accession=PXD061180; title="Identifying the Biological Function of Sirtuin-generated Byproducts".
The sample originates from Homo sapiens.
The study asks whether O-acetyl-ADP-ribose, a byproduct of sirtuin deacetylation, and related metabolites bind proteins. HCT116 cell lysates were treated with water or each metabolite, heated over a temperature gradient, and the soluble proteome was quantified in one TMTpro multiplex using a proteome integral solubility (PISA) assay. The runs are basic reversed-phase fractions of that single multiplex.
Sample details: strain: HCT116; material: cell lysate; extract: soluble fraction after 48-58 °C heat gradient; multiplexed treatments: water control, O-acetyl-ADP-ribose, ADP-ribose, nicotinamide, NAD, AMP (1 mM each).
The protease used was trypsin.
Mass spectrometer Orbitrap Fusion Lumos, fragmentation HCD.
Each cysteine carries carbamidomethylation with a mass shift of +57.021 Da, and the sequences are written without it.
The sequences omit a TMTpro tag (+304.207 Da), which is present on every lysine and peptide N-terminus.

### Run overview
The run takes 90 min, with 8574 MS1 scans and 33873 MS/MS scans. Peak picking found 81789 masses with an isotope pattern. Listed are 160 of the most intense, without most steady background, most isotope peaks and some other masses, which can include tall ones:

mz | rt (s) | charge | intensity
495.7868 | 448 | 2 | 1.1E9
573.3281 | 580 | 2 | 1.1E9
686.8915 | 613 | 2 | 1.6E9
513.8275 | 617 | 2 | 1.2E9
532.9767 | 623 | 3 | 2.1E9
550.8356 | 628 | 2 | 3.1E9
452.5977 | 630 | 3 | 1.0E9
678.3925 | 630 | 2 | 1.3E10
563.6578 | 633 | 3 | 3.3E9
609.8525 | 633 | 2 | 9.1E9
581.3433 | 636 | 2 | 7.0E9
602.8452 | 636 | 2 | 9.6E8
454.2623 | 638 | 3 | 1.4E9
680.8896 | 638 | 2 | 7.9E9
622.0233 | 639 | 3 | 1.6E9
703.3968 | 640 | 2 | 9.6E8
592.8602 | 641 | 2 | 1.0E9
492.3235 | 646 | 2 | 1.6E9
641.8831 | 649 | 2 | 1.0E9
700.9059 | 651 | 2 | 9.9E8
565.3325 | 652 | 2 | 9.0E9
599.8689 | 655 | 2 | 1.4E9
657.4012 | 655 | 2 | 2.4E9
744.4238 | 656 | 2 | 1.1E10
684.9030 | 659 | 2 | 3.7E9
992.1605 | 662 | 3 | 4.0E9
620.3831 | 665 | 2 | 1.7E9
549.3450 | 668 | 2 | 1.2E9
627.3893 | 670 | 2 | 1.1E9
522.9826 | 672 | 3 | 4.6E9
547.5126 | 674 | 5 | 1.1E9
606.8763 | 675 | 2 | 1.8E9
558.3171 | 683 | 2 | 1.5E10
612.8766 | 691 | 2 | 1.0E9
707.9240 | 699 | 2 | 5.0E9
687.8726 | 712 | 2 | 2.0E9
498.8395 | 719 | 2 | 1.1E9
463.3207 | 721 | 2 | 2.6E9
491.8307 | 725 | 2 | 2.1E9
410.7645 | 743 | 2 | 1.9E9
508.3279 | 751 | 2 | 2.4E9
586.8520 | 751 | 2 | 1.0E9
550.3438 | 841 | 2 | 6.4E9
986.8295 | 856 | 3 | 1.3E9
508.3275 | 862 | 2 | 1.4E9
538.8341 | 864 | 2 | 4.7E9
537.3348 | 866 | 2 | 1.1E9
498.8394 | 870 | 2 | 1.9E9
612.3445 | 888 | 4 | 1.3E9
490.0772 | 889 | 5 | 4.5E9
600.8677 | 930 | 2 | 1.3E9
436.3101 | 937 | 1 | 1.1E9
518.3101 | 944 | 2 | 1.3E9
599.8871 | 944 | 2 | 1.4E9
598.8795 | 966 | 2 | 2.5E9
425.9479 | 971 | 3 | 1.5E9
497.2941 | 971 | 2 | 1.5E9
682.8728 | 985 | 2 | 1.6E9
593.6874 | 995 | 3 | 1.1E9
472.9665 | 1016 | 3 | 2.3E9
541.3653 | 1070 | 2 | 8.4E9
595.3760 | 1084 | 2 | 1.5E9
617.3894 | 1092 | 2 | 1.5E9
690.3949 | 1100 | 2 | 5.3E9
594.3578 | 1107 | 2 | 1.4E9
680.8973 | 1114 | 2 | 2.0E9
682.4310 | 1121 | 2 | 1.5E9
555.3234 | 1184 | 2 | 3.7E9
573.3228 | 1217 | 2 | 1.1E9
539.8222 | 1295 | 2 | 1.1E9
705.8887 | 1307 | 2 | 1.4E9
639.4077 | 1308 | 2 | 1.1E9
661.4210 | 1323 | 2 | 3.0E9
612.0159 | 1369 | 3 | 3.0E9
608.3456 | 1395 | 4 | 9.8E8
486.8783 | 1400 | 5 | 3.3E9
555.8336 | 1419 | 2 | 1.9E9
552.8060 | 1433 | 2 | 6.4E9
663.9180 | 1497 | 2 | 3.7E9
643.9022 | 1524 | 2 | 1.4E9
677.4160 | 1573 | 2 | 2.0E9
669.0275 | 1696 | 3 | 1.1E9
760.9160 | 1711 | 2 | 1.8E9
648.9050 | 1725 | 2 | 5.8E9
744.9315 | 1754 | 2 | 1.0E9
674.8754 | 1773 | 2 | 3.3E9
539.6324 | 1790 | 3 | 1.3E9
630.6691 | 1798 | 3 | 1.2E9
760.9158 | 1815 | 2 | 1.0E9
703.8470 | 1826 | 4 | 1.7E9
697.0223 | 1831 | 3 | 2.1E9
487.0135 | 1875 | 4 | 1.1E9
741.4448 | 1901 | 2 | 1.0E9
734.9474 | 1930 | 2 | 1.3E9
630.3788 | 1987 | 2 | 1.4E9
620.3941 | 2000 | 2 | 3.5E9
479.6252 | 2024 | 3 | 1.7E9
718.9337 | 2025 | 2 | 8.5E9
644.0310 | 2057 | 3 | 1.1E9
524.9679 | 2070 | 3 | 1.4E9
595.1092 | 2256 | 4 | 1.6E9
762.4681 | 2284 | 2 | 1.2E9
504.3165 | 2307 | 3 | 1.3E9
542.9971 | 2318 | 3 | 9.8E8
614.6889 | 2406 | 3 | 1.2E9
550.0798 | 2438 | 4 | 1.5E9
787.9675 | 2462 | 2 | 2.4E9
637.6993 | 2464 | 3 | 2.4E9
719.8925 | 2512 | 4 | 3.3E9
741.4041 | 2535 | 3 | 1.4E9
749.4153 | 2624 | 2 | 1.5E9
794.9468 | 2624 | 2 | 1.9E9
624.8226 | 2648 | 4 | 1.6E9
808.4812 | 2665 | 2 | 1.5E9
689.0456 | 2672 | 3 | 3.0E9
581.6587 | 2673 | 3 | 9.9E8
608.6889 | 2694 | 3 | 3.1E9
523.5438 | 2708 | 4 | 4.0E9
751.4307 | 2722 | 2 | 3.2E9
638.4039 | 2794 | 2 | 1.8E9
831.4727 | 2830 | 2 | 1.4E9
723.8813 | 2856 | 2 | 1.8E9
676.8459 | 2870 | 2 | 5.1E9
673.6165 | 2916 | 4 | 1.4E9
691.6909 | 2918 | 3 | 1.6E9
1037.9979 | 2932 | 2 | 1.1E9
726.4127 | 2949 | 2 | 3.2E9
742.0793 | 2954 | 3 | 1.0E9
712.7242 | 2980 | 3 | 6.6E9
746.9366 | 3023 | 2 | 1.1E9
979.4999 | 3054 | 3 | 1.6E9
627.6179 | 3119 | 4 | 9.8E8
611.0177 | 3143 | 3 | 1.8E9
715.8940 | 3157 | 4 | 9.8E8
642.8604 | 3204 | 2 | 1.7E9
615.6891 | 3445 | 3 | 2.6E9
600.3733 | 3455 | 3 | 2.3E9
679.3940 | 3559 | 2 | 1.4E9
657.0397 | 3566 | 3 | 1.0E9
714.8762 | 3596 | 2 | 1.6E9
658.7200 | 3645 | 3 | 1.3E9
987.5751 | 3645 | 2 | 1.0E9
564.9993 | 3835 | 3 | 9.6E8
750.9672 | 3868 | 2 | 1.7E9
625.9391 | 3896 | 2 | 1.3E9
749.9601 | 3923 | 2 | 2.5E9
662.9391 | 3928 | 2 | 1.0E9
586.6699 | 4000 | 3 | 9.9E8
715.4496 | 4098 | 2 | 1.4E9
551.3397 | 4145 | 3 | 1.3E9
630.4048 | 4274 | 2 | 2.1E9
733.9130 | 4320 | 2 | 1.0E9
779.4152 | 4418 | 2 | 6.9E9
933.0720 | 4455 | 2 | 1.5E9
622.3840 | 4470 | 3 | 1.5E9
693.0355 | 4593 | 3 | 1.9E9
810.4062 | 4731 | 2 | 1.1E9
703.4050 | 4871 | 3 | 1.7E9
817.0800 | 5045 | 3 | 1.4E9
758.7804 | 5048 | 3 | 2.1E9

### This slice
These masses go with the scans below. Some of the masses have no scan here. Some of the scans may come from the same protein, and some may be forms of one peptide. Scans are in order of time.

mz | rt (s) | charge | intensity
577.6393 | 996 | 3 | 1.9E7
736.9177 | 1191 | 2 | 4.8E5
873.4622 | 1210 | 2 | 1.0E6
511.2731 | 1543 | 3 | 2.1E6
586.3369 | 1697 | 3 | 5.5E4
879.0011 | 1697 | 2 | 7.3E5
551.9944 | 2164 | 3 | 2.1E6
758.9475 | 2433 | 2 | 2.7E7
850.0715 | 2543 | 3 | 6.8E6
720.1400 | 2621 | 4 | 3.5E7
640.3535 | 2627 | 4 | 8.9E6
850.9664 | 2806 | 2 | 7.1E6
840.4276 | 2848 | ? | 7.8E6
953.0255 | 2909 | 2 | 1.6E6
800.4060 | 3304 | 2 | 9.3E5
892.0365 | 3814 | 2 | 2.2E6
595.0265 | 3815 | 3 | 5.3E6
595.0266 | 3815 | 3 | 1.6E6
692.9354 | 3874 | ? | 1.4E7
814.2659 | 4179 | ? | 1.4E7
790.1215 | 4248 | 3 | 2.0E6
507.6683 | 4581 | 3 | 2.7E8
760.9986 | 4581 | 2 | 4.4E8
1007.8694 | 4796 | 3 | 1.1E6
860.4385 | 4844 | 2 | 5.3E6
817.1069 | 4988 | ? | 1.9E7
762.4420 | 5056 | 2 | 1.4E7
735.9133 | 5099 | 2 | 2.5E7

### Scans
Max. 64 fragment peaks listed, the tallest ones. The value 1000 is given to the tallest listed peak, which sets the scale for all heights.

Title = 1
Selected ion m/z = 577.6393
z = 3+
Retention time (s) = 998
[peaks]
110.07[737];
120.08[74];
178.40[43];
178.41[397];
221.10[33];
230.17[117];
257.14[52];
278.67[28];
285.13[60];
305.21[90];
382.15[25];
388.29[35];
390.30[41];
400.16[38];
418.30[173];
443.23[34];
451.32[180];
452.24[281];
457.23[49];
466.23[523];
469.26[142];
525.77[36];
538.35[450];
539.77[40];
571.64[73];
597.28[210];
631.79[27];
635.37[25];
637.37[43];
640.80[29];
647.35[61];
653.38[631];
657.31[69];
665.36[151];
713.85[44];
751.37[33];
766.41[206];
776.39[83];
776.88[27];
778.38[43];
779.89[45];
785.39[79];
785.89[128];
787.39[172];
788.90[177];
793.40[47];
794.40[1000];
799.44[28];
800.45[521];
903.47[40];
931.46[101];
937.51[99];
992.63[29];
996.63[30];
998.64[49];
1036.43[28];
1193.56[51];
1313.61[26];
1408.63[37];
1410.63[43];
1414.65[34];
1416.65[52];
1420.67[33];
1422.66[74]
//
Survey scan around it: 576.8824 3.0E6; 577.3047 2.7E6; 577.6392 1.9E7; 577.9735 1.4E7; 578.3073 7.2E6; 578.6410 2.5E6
Possible peptides:
  ICSEHFDSK (0.99)
Peaks accounted for:
imm H	110.07
imm F	120.08
HF-CO internal	257.14
HF internal	285.13
whole tag	305.21
a1	390.30
HFD internal	400.16
b1	418.30
y1	451.32
b5-H2O²⁺	457.23
b5²⁺	466.23
y5²⁺	469.26
y2	538.35
b6²⁺	539.77
p-H2O³⁺	571.64
b7²⁺	597.28
b8-H2O²⁺	631.79
y3-H2O	635.37
a3	637.37
b8²⁺	640.80
b3-H2O	647.35
y3	653.38
y8²⁺	657.31
b3	665.36
a4	766.41
b4-H2O	776.39
b4	794.40
y4	800.45
a5	903.47
b5	931.46
y5	937.51
b7	1193.56
y8	1313.61

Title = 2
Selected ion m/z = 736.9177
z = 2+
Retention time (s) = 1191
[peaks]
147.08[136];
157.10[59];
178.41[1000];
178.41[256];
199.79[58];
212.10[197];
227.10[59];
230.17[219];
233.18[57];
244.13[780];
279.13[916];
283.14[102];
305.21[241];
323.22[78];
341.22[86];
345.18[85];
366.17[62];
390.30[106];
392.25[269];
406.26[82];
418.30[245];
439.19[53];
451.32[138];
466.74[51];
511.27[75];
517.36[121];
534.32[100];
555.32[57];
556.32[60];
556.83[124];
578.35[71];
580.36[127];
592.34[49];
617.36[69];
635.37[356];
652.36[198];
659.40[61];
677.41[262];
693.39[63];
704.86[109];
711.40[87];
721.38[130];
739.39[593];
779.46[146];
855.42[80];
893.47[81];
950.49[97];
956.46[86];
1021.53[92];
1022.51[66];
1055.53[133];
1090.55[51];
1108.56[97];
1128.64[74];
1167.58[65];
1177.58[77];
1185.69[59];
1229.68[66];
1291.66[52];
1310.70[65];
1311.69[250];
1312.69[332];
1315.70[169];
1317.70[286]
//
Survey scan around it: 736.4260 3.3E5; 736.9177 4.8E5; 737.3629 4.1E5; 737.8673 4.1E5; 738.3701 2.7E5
Possible peptides:
  IVTCDEK (0.90)
Peaks accounted for:
whole tag	305.21
a1	390.30
b1	418.30
y1	451.32
b2	517.36
y2	580.36
y4	855.42
b5	893.47
y5	956.46
b6	1022.51
y6	1055.53

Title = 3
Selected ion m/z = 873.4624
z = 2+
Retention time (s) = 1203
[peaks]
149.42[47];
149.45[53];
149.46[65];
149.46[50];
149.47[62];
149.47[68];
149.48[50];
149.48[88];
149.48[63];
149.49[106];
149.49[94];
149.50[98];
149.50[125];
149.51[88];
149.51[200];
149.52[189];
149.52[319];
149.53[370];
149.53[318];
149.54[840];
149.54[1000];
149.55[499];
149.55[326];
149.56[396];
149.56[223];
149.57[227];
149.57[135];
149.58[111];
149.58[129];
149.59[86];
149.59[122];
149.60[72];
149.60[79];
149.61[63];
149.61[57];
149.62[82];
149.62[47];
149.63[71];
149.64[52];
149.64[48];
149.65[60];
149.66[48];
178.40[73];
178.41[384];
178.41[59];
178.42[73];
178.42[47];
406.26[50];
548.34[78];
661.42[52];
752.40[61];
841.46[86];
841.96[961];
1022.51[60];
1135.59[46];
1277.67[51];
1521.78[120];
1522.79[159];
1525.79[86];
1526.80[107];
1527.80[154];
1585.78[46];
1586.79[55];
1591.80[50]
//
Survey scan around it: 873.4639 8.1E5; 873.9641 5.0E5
Possible peptides:
  TAALGPDSM[Oxidation]GGPVPR (0.60)
Peaks accounted for:
b1	406.26
b3	548.34
b4	661.42
y8-CH4SO	752.40
p-CH4SO²⁺	841.46

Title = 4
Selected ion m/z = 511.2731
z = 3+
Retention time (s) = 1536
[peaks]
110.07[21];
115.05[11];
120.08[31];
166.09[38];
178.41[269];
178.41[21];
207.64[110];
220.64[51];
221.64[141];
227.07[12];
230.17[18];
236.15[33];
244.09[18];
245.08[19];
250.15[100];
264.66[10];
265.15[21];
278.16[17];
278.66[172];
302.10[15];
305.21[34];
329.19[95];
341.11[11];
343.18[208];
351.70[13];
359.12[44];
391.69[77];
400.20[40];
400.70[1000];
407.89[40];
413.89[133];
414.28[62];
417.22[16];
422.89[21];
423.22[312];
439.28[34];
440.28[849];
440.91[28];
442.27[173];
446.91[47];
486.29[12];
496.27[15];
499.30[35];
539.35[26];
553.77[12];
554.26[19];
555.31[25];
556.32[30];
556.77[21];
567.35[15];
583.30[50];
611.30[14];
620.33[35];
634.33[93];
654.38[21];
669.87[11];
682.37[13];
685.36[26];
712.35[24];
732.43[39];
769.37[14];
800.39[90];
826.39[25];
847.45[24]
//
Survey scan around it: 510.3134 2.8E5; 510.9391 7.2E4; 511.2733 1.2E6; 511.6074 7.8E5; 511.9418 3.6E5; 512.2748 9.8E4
Possible peptides: unknown

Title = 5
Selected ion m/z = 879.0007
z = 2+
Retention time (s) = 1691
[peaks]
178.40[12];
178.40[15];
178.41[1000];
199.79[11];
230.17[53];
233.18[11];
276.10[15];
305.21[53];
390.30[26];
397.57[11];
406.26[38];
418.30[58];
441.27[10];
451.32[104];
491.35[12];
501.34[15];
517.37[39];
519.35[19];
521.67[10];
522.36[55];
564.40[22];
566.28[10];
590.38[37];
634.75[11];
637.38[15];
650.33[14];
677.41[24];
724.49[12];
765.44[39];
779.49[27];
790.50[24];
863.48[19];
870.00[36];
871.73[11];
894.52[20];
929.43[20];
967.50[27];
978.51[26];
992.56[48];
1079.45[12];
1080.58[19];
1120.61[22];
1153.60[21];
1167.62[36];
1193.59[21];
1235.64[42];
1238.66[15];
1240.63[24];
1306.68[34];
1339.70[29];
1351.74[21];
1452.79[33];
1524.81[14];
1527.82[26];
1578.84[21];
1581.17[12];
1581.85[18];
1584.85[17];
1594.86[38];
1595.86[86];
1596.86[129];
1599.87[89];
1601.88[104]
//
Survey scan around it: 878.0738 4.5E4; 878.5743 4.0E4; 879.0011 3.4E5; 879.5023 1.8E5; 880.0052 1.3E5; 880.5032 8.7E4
Possible peptides:
  IVSGSDDNTLK (0.99)
Peaks accounted for:
whole tag	305.21
a1	390.30
b1	418.30
y1	451.32
b2	517.37
y2	564.40
y4	779.49
b6	863.48
p-H2O²⁺	870.00
y5	894.52
b7	978.51
y8	1153.60
b9	1193.59
y9	1240.63
b10	1306.68
y10	1339.70

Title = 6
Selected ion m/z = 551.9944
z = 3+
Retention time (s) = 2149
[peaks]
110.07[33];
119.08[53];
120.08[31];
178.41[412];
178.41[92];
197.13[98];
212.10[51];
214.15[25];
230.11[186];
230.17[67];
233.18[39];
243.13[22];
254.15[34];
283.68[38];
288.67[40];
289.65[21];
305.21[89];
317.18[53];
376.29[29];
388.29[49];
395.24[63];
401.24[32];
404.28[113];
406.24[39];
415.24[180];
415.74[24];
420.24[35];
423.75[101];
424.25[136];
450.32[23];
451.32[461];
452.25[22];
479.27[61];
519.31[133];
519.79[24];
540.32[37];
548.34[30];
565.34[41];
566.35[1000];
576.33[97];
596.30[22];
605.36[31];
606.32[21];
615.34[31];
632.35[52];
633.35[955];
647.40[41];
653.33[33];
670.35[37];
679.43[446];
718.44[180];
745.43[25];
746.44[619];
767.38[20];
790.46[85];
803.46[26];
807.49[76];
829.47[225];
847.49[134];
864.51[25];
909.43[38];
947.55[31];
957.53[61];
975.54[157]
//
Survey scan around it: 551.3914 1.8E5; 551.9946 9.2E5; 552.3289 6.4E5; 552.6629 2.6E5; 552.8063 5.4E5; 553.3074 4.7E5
Possible peptides:
  VDGGLTQIDK (0.99)
Peaks accounted for:
TQ-H2O internal	212.10
TQ internal	230.11
y2²⁺	283.68
whole tag	305.21
a1	376.29
y4-H2O²⁺	395.24
b1	404.28
y1	451.32
b2	519.31
a3	548.34
y2	566.35
b3	576.33
a4	605.36
b4-H2O	615.34
b4	633.35
y3	679.43
a5	718.44
b5	746.44
y4-NH3	790.46
y4	807.49
b6-H2O	829.47
b6	847.49
a7	947.55
b7-H2O	957.53
b7	975.54

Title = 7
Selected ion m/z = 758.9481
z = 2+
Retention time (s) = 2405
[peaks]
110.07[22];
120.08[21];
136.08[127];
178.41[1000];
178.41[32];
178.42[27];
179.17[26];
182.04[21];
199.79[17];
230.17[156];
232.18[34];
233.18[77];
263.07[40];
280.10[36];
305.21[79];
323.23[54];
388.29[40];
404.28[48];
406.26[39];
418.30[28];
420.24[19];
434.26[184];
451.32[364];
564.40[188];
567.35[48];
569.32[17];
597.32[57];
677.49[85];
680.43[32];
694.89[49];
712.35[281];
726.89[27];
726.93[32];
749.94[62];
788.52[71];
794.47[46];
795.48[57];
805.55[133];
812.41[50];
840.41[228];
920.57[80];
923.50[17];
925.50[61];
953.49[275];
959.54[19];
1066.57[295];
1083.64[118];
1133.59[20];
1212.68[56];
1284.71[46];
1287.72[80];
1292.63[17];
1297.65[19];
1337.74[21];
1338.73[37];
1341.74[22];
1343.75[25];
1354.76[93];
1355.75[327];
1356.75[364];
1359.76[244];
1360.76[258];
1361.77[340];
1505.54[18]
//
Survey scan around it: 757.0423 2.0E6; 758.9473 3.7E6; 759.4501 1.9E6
Possible peptides:
  EYDQLLK (0.99)
Peaks accounted for:
imm Y	136.08
whole tag	305.21
a1	406.26
b1	434.26
y1	451.32
y2	564.40
a2	569.32
b2	597.32
y3	677.49
b3	712.35
p-H2O²⁺	749.94
y4-NH3	788.52
y4	805.55
a4	812.41
b4	840.41
y5	920.57
a5	925.50
b5	953.49
b6	1066.57
y6	1083.64

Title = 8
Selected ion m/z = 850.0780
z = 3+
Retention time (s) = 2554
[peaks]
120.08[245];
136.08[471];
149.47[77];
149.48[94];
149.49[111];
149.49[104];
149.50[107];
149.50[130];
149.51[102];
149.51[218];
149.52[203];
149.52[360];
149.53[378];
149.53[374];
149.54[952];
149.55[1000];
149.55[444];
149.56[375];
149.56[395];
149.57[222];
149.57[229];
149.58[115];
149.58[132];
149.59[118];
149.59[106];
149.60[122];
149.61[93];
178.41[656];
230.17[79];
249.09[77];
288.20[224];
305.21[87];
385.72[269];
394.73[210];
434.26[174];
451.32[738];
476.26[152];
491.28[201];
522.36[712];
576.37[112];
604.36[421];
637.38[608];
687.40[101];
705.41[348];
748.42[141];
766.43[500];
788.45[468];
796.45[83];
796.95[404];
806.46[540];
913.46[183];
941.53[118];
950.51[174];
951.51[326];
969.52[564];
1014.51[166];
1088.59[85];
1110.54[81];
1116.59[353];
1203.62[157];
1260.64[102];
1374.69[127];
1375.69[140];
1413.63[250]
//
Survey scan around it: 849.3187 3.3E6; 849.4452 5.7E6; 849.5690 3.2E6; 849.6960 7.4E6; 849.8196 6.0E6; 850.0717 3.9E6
Possible peptides:
  EGITTYFSGNCTM[Oxidation]EDAK (0.99)
Peaks accounted for:
imm F	120.08
imm Y	136.08
TM[Oxidation] internal	249.09
whole tag	305.21
b1	434.26
y1	451.32
b2	491.28
y2	522.36
a3	576.37
b3	604.36
y3	637.38
b4-H2O	687.40
b4	705.41
y4-H2O	748.42
y4	766.43
b5-H2O	788.45
b5	806.46
y5	913.46
a6	941.53
y6-CH4SO	950.51
b6-H2O	951.51
b6	969.52
y6	1014.51
a7	1088.59
y7-CH4SO	1110.54
b7	1116.59
b8	1203.62
b9	1260.64
b10	1374.69
b10 isotope	1375.69

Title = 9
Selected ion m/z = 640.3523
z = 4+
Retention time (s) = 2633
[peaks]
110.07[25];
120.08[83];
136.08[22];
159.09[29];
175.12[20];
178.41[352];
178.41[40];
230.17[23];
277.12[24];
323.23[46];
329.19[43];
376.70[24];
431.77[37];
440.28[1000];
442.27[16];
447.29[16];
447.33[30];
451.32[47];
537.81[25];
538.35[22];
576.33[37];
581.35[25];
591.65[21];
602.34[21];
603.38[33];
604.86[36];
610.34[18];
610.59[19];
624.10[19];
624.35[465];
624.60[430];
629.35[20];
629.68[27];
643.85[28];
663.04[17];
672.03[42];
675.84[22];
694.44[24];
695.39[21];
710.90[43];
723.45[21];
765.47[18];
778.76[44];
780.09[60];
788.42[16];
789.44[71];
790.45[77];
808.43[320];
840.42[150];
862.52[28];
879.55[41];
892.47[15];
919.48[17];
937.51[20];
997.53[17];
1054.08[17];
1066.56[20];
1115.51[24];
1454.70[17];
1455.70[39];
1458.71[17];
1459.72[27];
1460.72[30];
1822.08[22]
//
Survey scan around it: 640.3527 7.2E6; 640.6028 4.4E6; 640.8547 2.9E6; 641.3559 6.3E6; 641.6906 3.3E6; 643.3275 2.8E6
Possible peptides:
  M[Oxidation]IMATNRPDTLDPALLRPGR (0.85)
Peaks accounted for:
y1	175.12
y3	329.19
y8-NH3²⁺	431.77
y8²⁺	440.28
y5-NH3	581.35
y11²⁺	604.86
p-CH4SO⁴⁺	624.35
p-CH4SO⁴⁺ isotope	624.60
b9²⁺	675.84
y6-NH3	694.44
y13²⁺	710.90
y7-NH3	765.47
b12²⁺	840.42
y8-NH3	862.52
y8	879.55
y18²⁺	997.53
y19²⁺	1054.08

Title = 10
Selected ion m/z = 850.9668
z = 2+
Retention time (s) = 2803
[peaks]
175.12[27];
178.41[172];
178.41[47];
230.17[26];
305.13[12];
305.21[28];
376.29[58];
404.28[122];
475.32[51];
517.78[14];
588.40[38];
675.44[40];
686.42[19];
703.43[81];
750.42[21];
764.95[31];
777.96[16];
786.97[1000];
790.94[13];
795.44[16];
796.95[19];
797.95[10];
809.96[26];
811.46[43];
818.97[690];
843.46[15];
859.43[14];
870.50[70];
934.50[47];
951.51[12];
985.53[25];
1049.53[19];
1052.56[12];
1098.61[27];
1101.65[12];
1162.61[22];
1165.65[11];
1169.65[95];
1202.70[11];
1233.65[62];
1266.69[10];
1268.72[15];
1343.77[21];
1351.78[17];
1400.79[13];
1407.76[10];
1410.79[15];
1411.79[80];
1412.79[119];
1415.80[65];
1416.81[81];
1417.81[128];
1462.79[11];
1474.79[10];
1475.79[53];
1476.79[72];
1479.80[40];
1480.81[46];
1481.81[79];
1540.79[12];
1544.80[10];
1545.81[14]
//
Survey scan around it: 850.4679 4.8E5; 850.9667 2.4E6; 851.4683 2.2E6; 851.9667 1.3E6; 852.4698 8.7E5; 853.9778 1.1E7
Possible peptides:
  VALDM[Oxidation]TTLTIM[Oxidation]R (0.90)
Peaks accounted for:
y1	175.12
y2-NH3	305.13
whole tag	305.21
a1	376.29
b1	404.28
b2	475.32
b3	588.40
a4	675.44
y6-CH4SO	686.42
b4	703.43
y6	750.42
p-CH4SO²⁺	818.97
y8-CH4SO	934.50
b6	951.51
y9-CH4SO	1049.53
b7	1052.56
b8-CH4SO	1101.65
y10-CH4SO	1162.61
b8	1165.65
b9-CH4SO	1202.70
y11-CH4SO	1233.65
b9	1266.69

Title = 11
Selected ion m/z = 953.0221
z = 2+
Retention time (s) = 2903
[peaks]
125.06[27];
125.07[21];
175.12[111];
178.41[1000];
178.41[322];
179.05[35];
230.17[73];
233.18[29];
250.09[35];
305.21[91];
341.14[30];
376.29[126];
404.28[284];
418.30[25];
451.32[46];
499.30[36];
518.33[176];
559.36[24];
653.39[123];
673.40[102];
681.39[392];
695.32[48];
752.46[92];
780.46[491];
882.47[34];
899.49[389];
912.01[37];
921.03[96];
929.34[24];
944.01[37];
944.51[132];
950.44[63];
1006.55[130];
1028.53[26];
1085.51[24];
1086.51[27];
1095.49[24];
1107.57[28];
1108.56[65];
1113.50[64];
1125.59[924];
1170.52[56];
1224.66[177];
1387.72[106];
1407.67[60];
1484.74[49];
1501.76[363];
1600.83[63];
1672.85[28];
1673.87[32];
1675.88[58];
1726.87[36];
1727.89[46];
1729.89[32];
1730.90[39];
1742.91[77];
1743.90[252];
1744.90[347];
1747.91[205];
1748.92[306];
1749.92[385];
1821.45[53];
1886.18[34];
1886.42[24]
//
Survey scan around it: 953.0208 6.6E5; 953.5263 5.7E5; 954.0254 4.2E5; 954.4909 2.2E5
Possible peptides:
  VNYVPEPENSALLR (0.99)
Peaks accounted for:
y1	175.12
whole tag	305.21
PEN internal	341.14
a1	376.29
b1	404.28
b2	518.33
y5	559.36
a3	653.39
y6	673.40
b3	681.39
a4	752.46
b4	780.46
y8-NH3	882.47
y8	899.49
p-H2O²⁺	944.01
p-NH3²⁺	944.51
b6	1006.55
y9	1028.53
y10-H2O	1107.57
y10-NH3	1108.56
y10	1125.59
y11	1224.66
y12	1387.72
y13-NH3	1484.74
y13	1501.76

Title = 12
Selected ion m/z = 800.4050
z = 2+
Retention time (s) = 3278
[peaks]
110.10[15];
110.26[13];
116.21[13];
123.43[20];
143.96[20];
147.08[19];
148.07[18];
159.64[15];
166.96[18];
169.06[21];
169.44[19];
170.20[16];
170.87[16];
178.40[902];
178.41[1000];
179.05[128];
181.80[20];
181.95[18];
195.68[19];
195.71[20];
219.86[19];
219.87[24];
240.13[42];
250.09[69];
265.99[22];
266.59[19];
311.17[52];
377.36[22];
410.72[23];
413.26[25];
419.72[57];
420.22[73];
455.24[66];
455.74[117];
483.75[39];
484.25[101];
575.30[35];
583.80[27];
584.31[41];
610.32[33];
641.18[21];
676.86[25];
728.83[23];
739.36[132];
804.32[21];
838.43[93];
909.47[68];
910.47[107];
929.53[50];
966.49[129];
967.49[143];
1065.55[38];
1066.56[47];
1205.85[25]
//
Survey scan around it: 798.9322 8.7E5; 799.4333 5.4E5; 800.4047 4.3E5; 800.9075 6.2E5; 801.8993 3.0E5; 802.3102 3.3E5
Possible peptides:
  SSMEVAGVTALAC (0.99)
Peaks accounted for:
y1	179.05
y2	250.09
b3	610.32
b4	739.36
b5	838.43
b6	909.47
b7	966.49
b7 isotope	967.49
b8	1065.55
b8 isotope	1066.56

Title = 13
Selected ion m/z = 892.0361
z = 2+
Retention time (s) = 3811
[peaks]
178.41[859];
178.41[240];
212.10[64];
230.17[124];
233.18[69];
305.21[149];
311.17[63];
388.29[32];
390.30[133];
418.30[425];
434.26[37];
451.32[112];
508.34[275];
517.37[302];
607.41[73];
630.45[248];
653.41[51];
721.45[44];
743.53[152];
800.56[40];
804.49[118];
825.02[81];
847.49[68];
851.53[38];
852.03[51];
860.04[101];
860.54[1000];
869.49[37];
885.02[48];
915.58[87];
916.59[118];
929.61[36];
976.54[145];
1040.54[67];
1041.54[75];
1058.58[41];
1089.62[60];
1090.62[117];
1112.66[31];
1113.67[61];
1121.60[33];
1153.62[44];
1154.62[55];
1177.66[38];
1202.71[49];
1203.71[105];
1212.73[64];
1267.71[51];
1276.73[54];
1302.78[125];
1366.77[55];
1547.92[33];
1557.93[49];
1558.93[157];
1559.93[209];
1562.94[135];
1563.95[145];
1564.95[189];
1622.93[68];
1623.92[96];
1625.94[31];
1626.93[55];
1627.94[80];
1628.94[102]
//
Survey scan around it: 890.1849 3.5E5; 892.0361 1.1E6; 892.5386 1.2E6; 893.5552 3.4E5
Possible peptides:
  IVLLGDM[Oxidation]NVGK (0.99)
Peaks accounted for:
whole tag	305.21
a1	390.30
b1	418.30
y1	451.32
y2	508.34
b2	517.37
y3	607.41
b3	630.45
y4	721.45
b4	743.53
b5	800.56
y5-CH4SO	804.49
p-CH4SO²⁺	860.04
b6	915.58
y7-CH4SO	976.54
y7	1040.54
y7 isotope	1041.54
y8-CH4SO	1089.62
b8-CH4SO	1112.66
y8	1153.62
y8 isotope	1154.62
y9-CH4SO	1202.71

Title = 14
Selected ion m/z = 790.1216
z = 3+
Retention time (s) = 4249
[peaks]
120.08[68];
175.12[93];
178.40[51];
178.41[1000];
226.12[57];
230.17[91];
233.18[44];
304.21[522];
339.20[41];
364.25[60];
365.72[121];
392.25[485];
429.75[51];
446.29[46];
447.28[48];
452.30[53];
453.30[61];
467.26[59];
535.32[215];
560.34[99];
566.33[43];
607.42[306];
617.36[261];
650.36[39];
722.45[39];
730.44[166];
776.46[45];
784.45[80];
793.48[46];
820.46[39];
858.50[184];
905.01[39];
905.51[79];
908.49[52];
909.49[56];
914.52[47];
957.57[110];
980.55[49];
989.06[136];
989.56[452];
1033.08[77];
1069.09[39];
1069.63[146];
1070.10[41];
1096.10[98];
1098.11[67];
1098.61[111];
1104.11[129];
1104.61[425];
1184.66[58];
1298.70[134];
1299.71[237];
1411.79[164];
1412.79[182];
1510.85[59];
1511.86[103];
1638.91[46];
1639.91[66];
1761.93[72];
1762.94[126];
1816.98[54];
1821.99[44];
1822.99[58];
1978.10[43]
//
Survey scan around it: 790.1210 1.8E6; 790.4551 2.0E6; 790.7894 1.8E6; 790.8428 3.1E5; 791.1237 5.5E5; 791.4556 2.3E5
Possible peptides:
  SPAIGLNNLDKAYVER (0.85)
Peaks accounted for:
y1	175.12
PAIG internal	339.20
a1	364.25
b1	392.25
y6²⁺	535.32
b3	560.34
PAIGLN internal	566.33
b5	730.44
p-NH3³⁺	784.45
y13²⁺	905.01
y13²⁺ isotope	905.51
b7	957.57
y15-NH3²⁺	980.55
y15²⁺	989.06
y6	1069.63
y7	1184.66
b10	1299.71
y9	1411.79
y9 isotope	1412.79
y11	1638.91
y11 isotope	1639.91

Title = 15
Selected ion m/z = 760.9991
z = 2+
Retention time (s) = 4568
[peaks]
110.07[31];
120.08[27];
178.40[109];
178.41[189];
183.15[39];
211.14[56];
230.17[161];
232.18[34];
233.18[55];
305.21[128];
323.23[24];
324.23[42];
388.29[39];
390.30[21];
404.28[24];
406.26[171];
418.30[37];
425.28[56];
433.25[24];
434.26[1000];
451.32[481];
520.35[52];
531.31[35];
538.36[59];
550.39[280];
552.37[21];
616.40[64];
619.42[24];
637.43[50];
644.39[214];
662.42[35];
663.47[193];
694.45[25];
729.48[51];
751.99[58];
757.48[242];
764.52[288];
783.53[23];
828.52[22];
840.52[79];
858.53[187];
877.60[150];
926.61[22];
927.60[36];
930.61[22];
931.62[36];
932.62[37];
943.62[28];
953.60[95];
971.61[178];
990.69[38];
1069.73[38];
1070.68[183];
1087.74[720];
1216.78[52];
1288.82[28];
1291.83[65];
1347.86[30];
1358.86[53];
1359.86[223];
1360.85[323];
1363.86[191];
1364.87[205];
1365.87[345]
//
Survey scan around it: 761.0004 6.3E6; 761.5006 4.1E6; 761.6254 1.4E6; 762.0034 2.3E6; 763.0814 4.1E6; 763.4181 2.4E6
Possible peptides:
  EPLLTLVK (0.99)
Peaks accounted for:
PL-CO internal	183.15
PL internal	211.14
whole tag	305.21
PLL internal	324.23
a1	406.26
PLLT internal	425.28
b1	434.26
y1	451.32
b2	531.31
PLLTL internal	538.36
y2	550.39
a3	616.40
PLLTLV internal	637.43
b3	644.39
y3	663.47
a4	729.48
p-H2O²⁺	751.99
b4	757.48
y4	764.52
b5-H2O	840.52
b5	858.53
y5	877.60
a6	943.62
b6-H2O	953.60
b6	971.61
y6	990.69
y7-H2O	1069.73
b7	1070.68
y7	1087.74

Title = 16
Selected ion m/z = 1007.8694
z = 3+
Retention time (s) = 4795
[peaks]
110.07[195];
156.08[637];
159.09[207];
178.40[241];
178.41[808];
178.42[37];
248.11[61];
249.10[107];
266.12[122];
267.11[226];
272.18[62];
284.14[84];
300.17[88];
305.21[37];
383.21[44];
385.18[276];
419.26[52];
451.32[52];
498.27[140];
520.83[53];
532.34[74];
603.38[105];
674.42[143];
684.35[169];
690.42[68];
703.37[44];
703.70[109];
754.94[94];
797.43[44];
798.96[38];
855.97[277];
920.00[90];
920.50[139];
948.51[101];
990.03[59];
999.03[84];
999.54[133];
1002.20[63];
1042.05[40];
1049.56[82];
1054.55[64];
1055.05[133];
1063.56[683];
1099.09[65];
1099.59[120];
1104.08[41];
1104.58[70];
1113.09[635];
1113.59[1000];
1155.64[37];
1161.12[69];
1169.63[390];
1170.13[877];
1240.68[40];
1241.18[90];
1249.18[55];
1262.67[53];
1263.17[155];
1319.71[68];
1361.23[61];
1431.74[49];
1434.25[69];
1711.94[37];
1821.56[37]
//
Possible peptides:
  NLAAPIRPIEESDQGTEVIWLTQH (0.99)
Peaks accounted for:
imm H	110.07
y1	156.08
imm W	159.09
y2-H2O	266.12
y2-NH3	267.11
IW-CO internal	272.18
y2	284.14
IW internal	300.17
whole tag	305.21
y3	385.18
b1	419.26
y4	498.27
b7²⁺	520.83
b2	532.34
b3	603.38
b4	674.42
y5	684.35
b10²⁺	690.42
b11²⁺	754.94
y6	797.43
b13²⁺	855.97
b14²⁺	920.00
b14²⁺ isotope	920.50
b15²⁺	948.51
b16-H2O²⁺	990.03
b16²⁺	999.03
b16²⁺ isotope	999.54
p-NH3³⁺	1002.20
b17-H2O²⁺	1054.55
b17-NH3²⁺	1055.05
b17²⁺	1063.56
b18-H2O²⁺	1104.08
b18-NH3²⁺	1104.58
b18²⁺	1113.09
b18²⁺ isotope	1113.59
b19-NH3²⁺	1161.12
b19²⁺	1169.63
b19²⁺ isotope	1170.13
b20²⁺	1262.67
b20²⁺ isotope	1263.17
b22-NH3²⁺	1361.23

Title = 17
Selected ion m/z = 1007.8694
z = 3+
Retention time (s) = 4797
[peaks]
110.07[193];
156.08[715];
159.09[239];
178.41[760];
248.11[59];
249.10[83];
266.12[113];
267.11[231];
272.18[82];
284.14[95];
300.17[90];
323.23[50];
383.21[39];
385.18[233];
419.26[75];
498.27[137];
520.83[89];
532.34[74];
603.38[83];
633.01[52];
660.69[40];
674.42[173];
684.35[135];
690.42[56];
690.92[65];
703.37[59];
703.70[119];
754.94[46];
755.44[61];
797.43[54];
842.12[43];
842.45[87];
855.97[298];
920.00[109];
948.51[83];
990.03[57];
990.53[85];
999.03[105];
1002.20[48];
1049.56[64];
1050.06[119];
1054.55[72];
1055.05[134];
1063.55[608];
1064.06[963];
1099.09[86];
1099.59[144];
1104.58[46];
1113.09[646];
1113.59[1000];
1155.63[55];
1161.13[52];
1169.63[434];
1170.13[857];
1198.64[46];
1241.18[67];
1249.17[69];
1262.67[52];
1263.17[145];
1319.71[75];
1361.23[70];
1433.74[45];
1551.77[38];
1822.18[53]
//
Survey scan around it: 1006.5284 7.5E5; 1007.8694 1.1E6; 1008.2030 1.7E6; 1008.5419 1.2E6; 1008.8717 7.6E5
The same precursor as scan 16 and at about the same time. Recurring here: that scan's b19²⁺, b20²⁺, y1, y2, y3, y4, y5 and y6.
Possible peptides:
  NLAAPIRPIEESDQGTEVIWLTQH (0.99)
Peaks accounted for:
imm H	110.07
y1	156.08
imm W	159.09
y2-H2O	266.12
y2-NH3	267.11
IW-CO internal	272.18
y2	284.14
IW internal	300.17
y3	385.18
b1	419.26
y4	498.27
b7²⁺	520.83
b2	532.34
b3	603.38
b4	674.42
y5	684.35
b10²⁺	690.42
b10²⁺ isotope	690.92
b11²⁺	754.94
b11²⁺ isotope	755.44
y6	797.43
b13²⁺	855.97
b14²⁺	920.00
b15²⁺	948.51
b16-H2O²⁺	990.03
b16-NH3²⁺	990.53
b16²⁺	999.03
p-NH3³⁺	1002.20
b17-H2O²⁺	1054.55
b17-NH3²⁺	1055.05
b17²⁺	1063.55
b17²⁺ isotope	1064.06
b18-NH3²⁺	1104.58
b18²⁺	1113.09
b18²⁺ isotope	1113.59
b19-NH3²⁺	1161.13
b19²⁺	1169.63
b19²⁺ isotope	1170.13
b20²⁺	1262.67
b20²⁺ isotope	1263.17
b22-NH3²⁺	1361.23

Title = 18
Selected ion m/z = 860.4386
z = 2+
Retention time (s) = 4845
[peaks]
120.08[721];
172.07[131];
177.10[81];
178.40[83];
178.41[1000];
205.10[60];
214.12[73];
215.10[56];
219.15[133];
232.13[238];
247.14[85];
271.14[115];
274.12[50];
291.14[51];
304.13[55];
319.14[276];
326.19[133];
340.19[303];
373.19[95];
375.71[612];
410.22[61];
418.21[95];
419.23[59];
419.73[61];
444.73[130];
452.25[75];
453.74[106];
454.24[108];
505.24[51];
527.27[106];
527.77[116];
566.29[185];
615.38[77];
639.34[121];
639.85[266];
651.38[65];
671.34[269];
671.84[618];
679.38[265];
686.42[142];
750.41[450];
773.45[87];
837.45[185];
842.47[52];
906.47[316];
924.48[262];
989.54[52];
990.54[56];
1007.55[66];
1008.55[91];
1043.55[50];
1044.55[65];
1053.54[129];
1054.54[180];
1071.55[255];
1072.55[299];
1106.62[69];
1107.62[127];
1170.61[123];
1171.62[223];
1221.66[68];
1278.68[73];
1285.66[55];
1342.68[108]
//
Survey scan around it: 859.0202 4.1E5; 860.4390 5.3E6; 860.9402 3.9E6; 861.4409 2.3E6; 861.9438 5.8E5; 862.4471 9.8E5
Possible peptides:
  M[Oxidation]NLASSFVNGFVN (0.99)
Peaks accounted for:
imm F	120.08
y2-H2O	214.12
y2-NH3	215.10
y2	232.13
VNG internal	271.14
NGF internal	319.14
y4-H2O	418.21
b1	452.25
b2	566.29
b3-CH4SO	615.38
a3	651.38
b3	679.38
b4-CH4SO	686.42
b4	750.41
b5-CH4SO	773.45
b5	837.45
b6-H2O	906.47
b6	924.48
b7-CH4SO	1007.55
a7	1043.55
b7-H2O	1053.54
b7	1071.55
b7 isotope	1072.55
b8-CH4SO	1106.62
b8	1170.61

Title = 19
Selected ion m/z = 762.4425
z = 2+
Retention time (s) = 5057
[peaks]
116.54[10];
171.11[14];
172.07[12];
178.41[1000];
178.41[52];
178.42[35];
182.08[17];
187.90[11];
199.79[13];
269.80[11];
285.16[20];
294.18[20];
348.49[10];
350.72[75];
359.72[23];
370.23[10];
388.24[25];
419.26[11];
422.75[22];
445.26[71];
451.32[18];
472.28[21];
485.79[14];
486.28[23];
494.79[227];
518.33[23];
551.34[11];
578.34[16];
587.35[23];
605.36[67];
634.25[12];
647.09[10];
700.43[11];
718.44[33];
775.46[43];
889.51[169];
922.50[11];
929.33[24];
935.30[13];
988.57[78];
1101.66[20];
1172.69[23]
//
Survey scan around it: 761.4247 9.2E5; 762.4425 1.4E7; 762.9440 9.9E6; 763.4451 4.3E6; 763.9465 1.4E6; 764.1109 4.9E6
Possible peptides:
  NVSLGNVLAVAY (0.99)
Peaks accounted for:
y1	182.08
LGN internal	285.16
b1	419.26
b2	518.33
b3-H2O	587.35
b3	605.36
b4-H2O	700.43
b4	718.44
b5	775.46
b6	889.51
b7	988.57
b8	1101.66
b9	1172.69

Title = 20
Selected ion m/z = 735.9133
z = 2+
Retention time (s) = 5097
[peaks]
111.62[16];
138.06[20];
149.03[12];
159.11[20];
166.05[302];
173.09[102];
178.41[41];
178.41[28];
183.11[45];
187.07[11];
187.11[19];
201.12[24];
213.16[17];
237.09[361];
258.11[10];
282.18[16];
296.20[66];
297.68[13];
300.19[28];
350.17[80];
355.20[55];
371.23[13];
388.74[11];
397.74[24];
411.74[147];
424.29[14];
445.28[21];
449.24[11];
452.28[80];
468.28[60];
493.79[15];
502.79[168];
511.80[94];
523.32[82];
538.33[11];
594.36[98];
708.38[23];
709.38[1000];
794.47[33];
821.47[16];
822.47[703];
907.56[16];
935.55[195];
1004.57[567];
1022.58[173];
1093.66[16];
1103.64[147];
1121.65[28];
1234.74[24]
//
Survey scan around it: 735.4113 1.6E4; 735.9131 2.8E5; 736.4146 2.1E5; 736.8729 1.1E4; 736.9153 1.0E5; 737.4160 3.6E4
Possible peptides:
  FAADIISVLAM[Oxidation] (0.99)
Peaks accounted for:
SV-CO internal	159.11
y1	166.05
y2-CH4SO	173.09
IS-H2O internal	183.11
AD internal	187.07
SV internal	187.11
IS internal	201.12
VL internal	213.16
y2	237.09
AAD internal	258.11
ISV-H2O internal	282.18
ISV internal	300.19
y3	350.17
SVLA internal	371.23
a1	424.29
y4	449.24
b1	452.28
b2	523.32
b3	594.36
b4	709.38
a5	794.47
b5	822.47
a6	907.56
b6	935.55
b7-H2O	1004.57
b7	1022.58
a8	1093.66
b8-H2O	1103.64
b8	1121.65
b9	1234.74

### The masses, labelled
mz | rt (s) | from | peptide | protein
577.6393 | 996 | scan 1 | ICSEHFDSK | PSMD2
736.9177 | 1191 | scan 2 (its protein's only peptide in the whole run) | IVTCDEK | SETMAR (rests on one peptide)
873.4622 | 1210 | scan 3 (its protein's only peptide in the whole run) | TAALGPDSM[Oxidation]GGPVPR (uncertain) | YIF1A, if the peptide is right (rests on one peptide)
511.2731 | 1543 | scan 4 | unknown | -
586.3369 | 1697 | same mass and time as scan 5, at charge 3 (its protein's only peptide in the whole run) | IVSGSDDNTLK | FBXW7 (rests on one peptide)
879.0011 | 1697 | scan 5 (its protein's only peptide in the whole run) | IVSGSDDNTLK | FBXW7 (rests on one peptide)
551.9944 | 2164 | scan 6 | VDGGLTQIDK | PSMD2
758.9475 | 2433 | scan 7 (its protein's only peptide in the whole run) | EYDQLLK | BCAP29 (rests on one peptide)
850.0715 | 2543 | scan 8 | EGITTYFSGNCTM[Oxidation]EDAK | DPP3
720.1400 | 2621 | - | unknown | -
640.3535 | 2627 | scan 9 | M[Oxidation]IMATNRPDTLDPALLRPGR | PSMC6
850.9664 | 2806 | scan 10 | VALDM[Oxidation]TTLTIM[Oxidation]R | PSMC6
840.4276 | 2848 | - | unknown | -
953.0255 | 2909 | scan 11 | VNYVPEPENSALLR | PSMD2
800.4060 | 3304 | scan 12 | SSMEVAGVTALAC | PSMD2
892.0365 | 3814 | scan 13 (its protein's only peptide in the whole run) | IVLLGDM[Oxidation]NVGK | RAB20 (rests on one peptide)
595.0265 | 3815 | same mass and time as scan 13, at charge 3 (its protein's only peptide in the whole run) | IVLLGDM[Oxidation]NVGK | RAB20 (rests on one peptide)
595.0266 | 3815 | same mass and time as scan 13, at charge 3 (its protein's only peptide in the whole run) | IVLLGDM[Oxidation]NVGK | RAB20 (rests on one peptide)
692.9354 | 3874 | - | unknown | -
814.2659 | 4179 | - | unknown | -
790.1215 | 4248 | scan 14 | SPAIGLNNLDKAYVER | IQGAP2
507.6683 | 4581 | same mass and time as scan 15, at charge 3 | EPLLTLVK | PSMD2
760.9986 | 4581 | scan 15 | EPLLTLVK | PSMD2
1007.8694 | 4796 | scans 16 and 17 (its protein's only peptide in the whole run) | NLAAPIRPIEESDQGTEVIWLTQH | DCTN4 (rests on one peptide)
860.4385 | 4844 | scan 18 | M[Oxidation]NLASSFVNGFVN | PSMD2
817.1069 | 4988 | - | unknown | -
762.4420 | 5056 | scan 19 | NVSLGNVLAVAY | DPP3
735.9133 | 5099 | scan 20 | FAADIISVLAM[Oxidation] | PSMD2

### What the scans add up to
- Scans 1, 6, 11, 12, 15, 18 and 20: 7 peptides of 26S proteasome non-ATPase regulatory subunit 2 (PSMD2, Q13200). These scans cover residues 121-131, 182-189, 237-250, 370-382, 422-431, 510-522 and 615-623 of its 908 residues.
- Scans 8 and 19: 2 peptides of Dipeptidyl peptidase 3 (DPP3, Q9NY33). These scans cover residues 166-182 and 406-417 of its 737 residues.
- Scans 9 and 10: 2 peptides of 26S proteasome regulatory subunit 10B (PSMC6, P62333). These scans cover residues 98-109 and 275-294 of its 389 residues.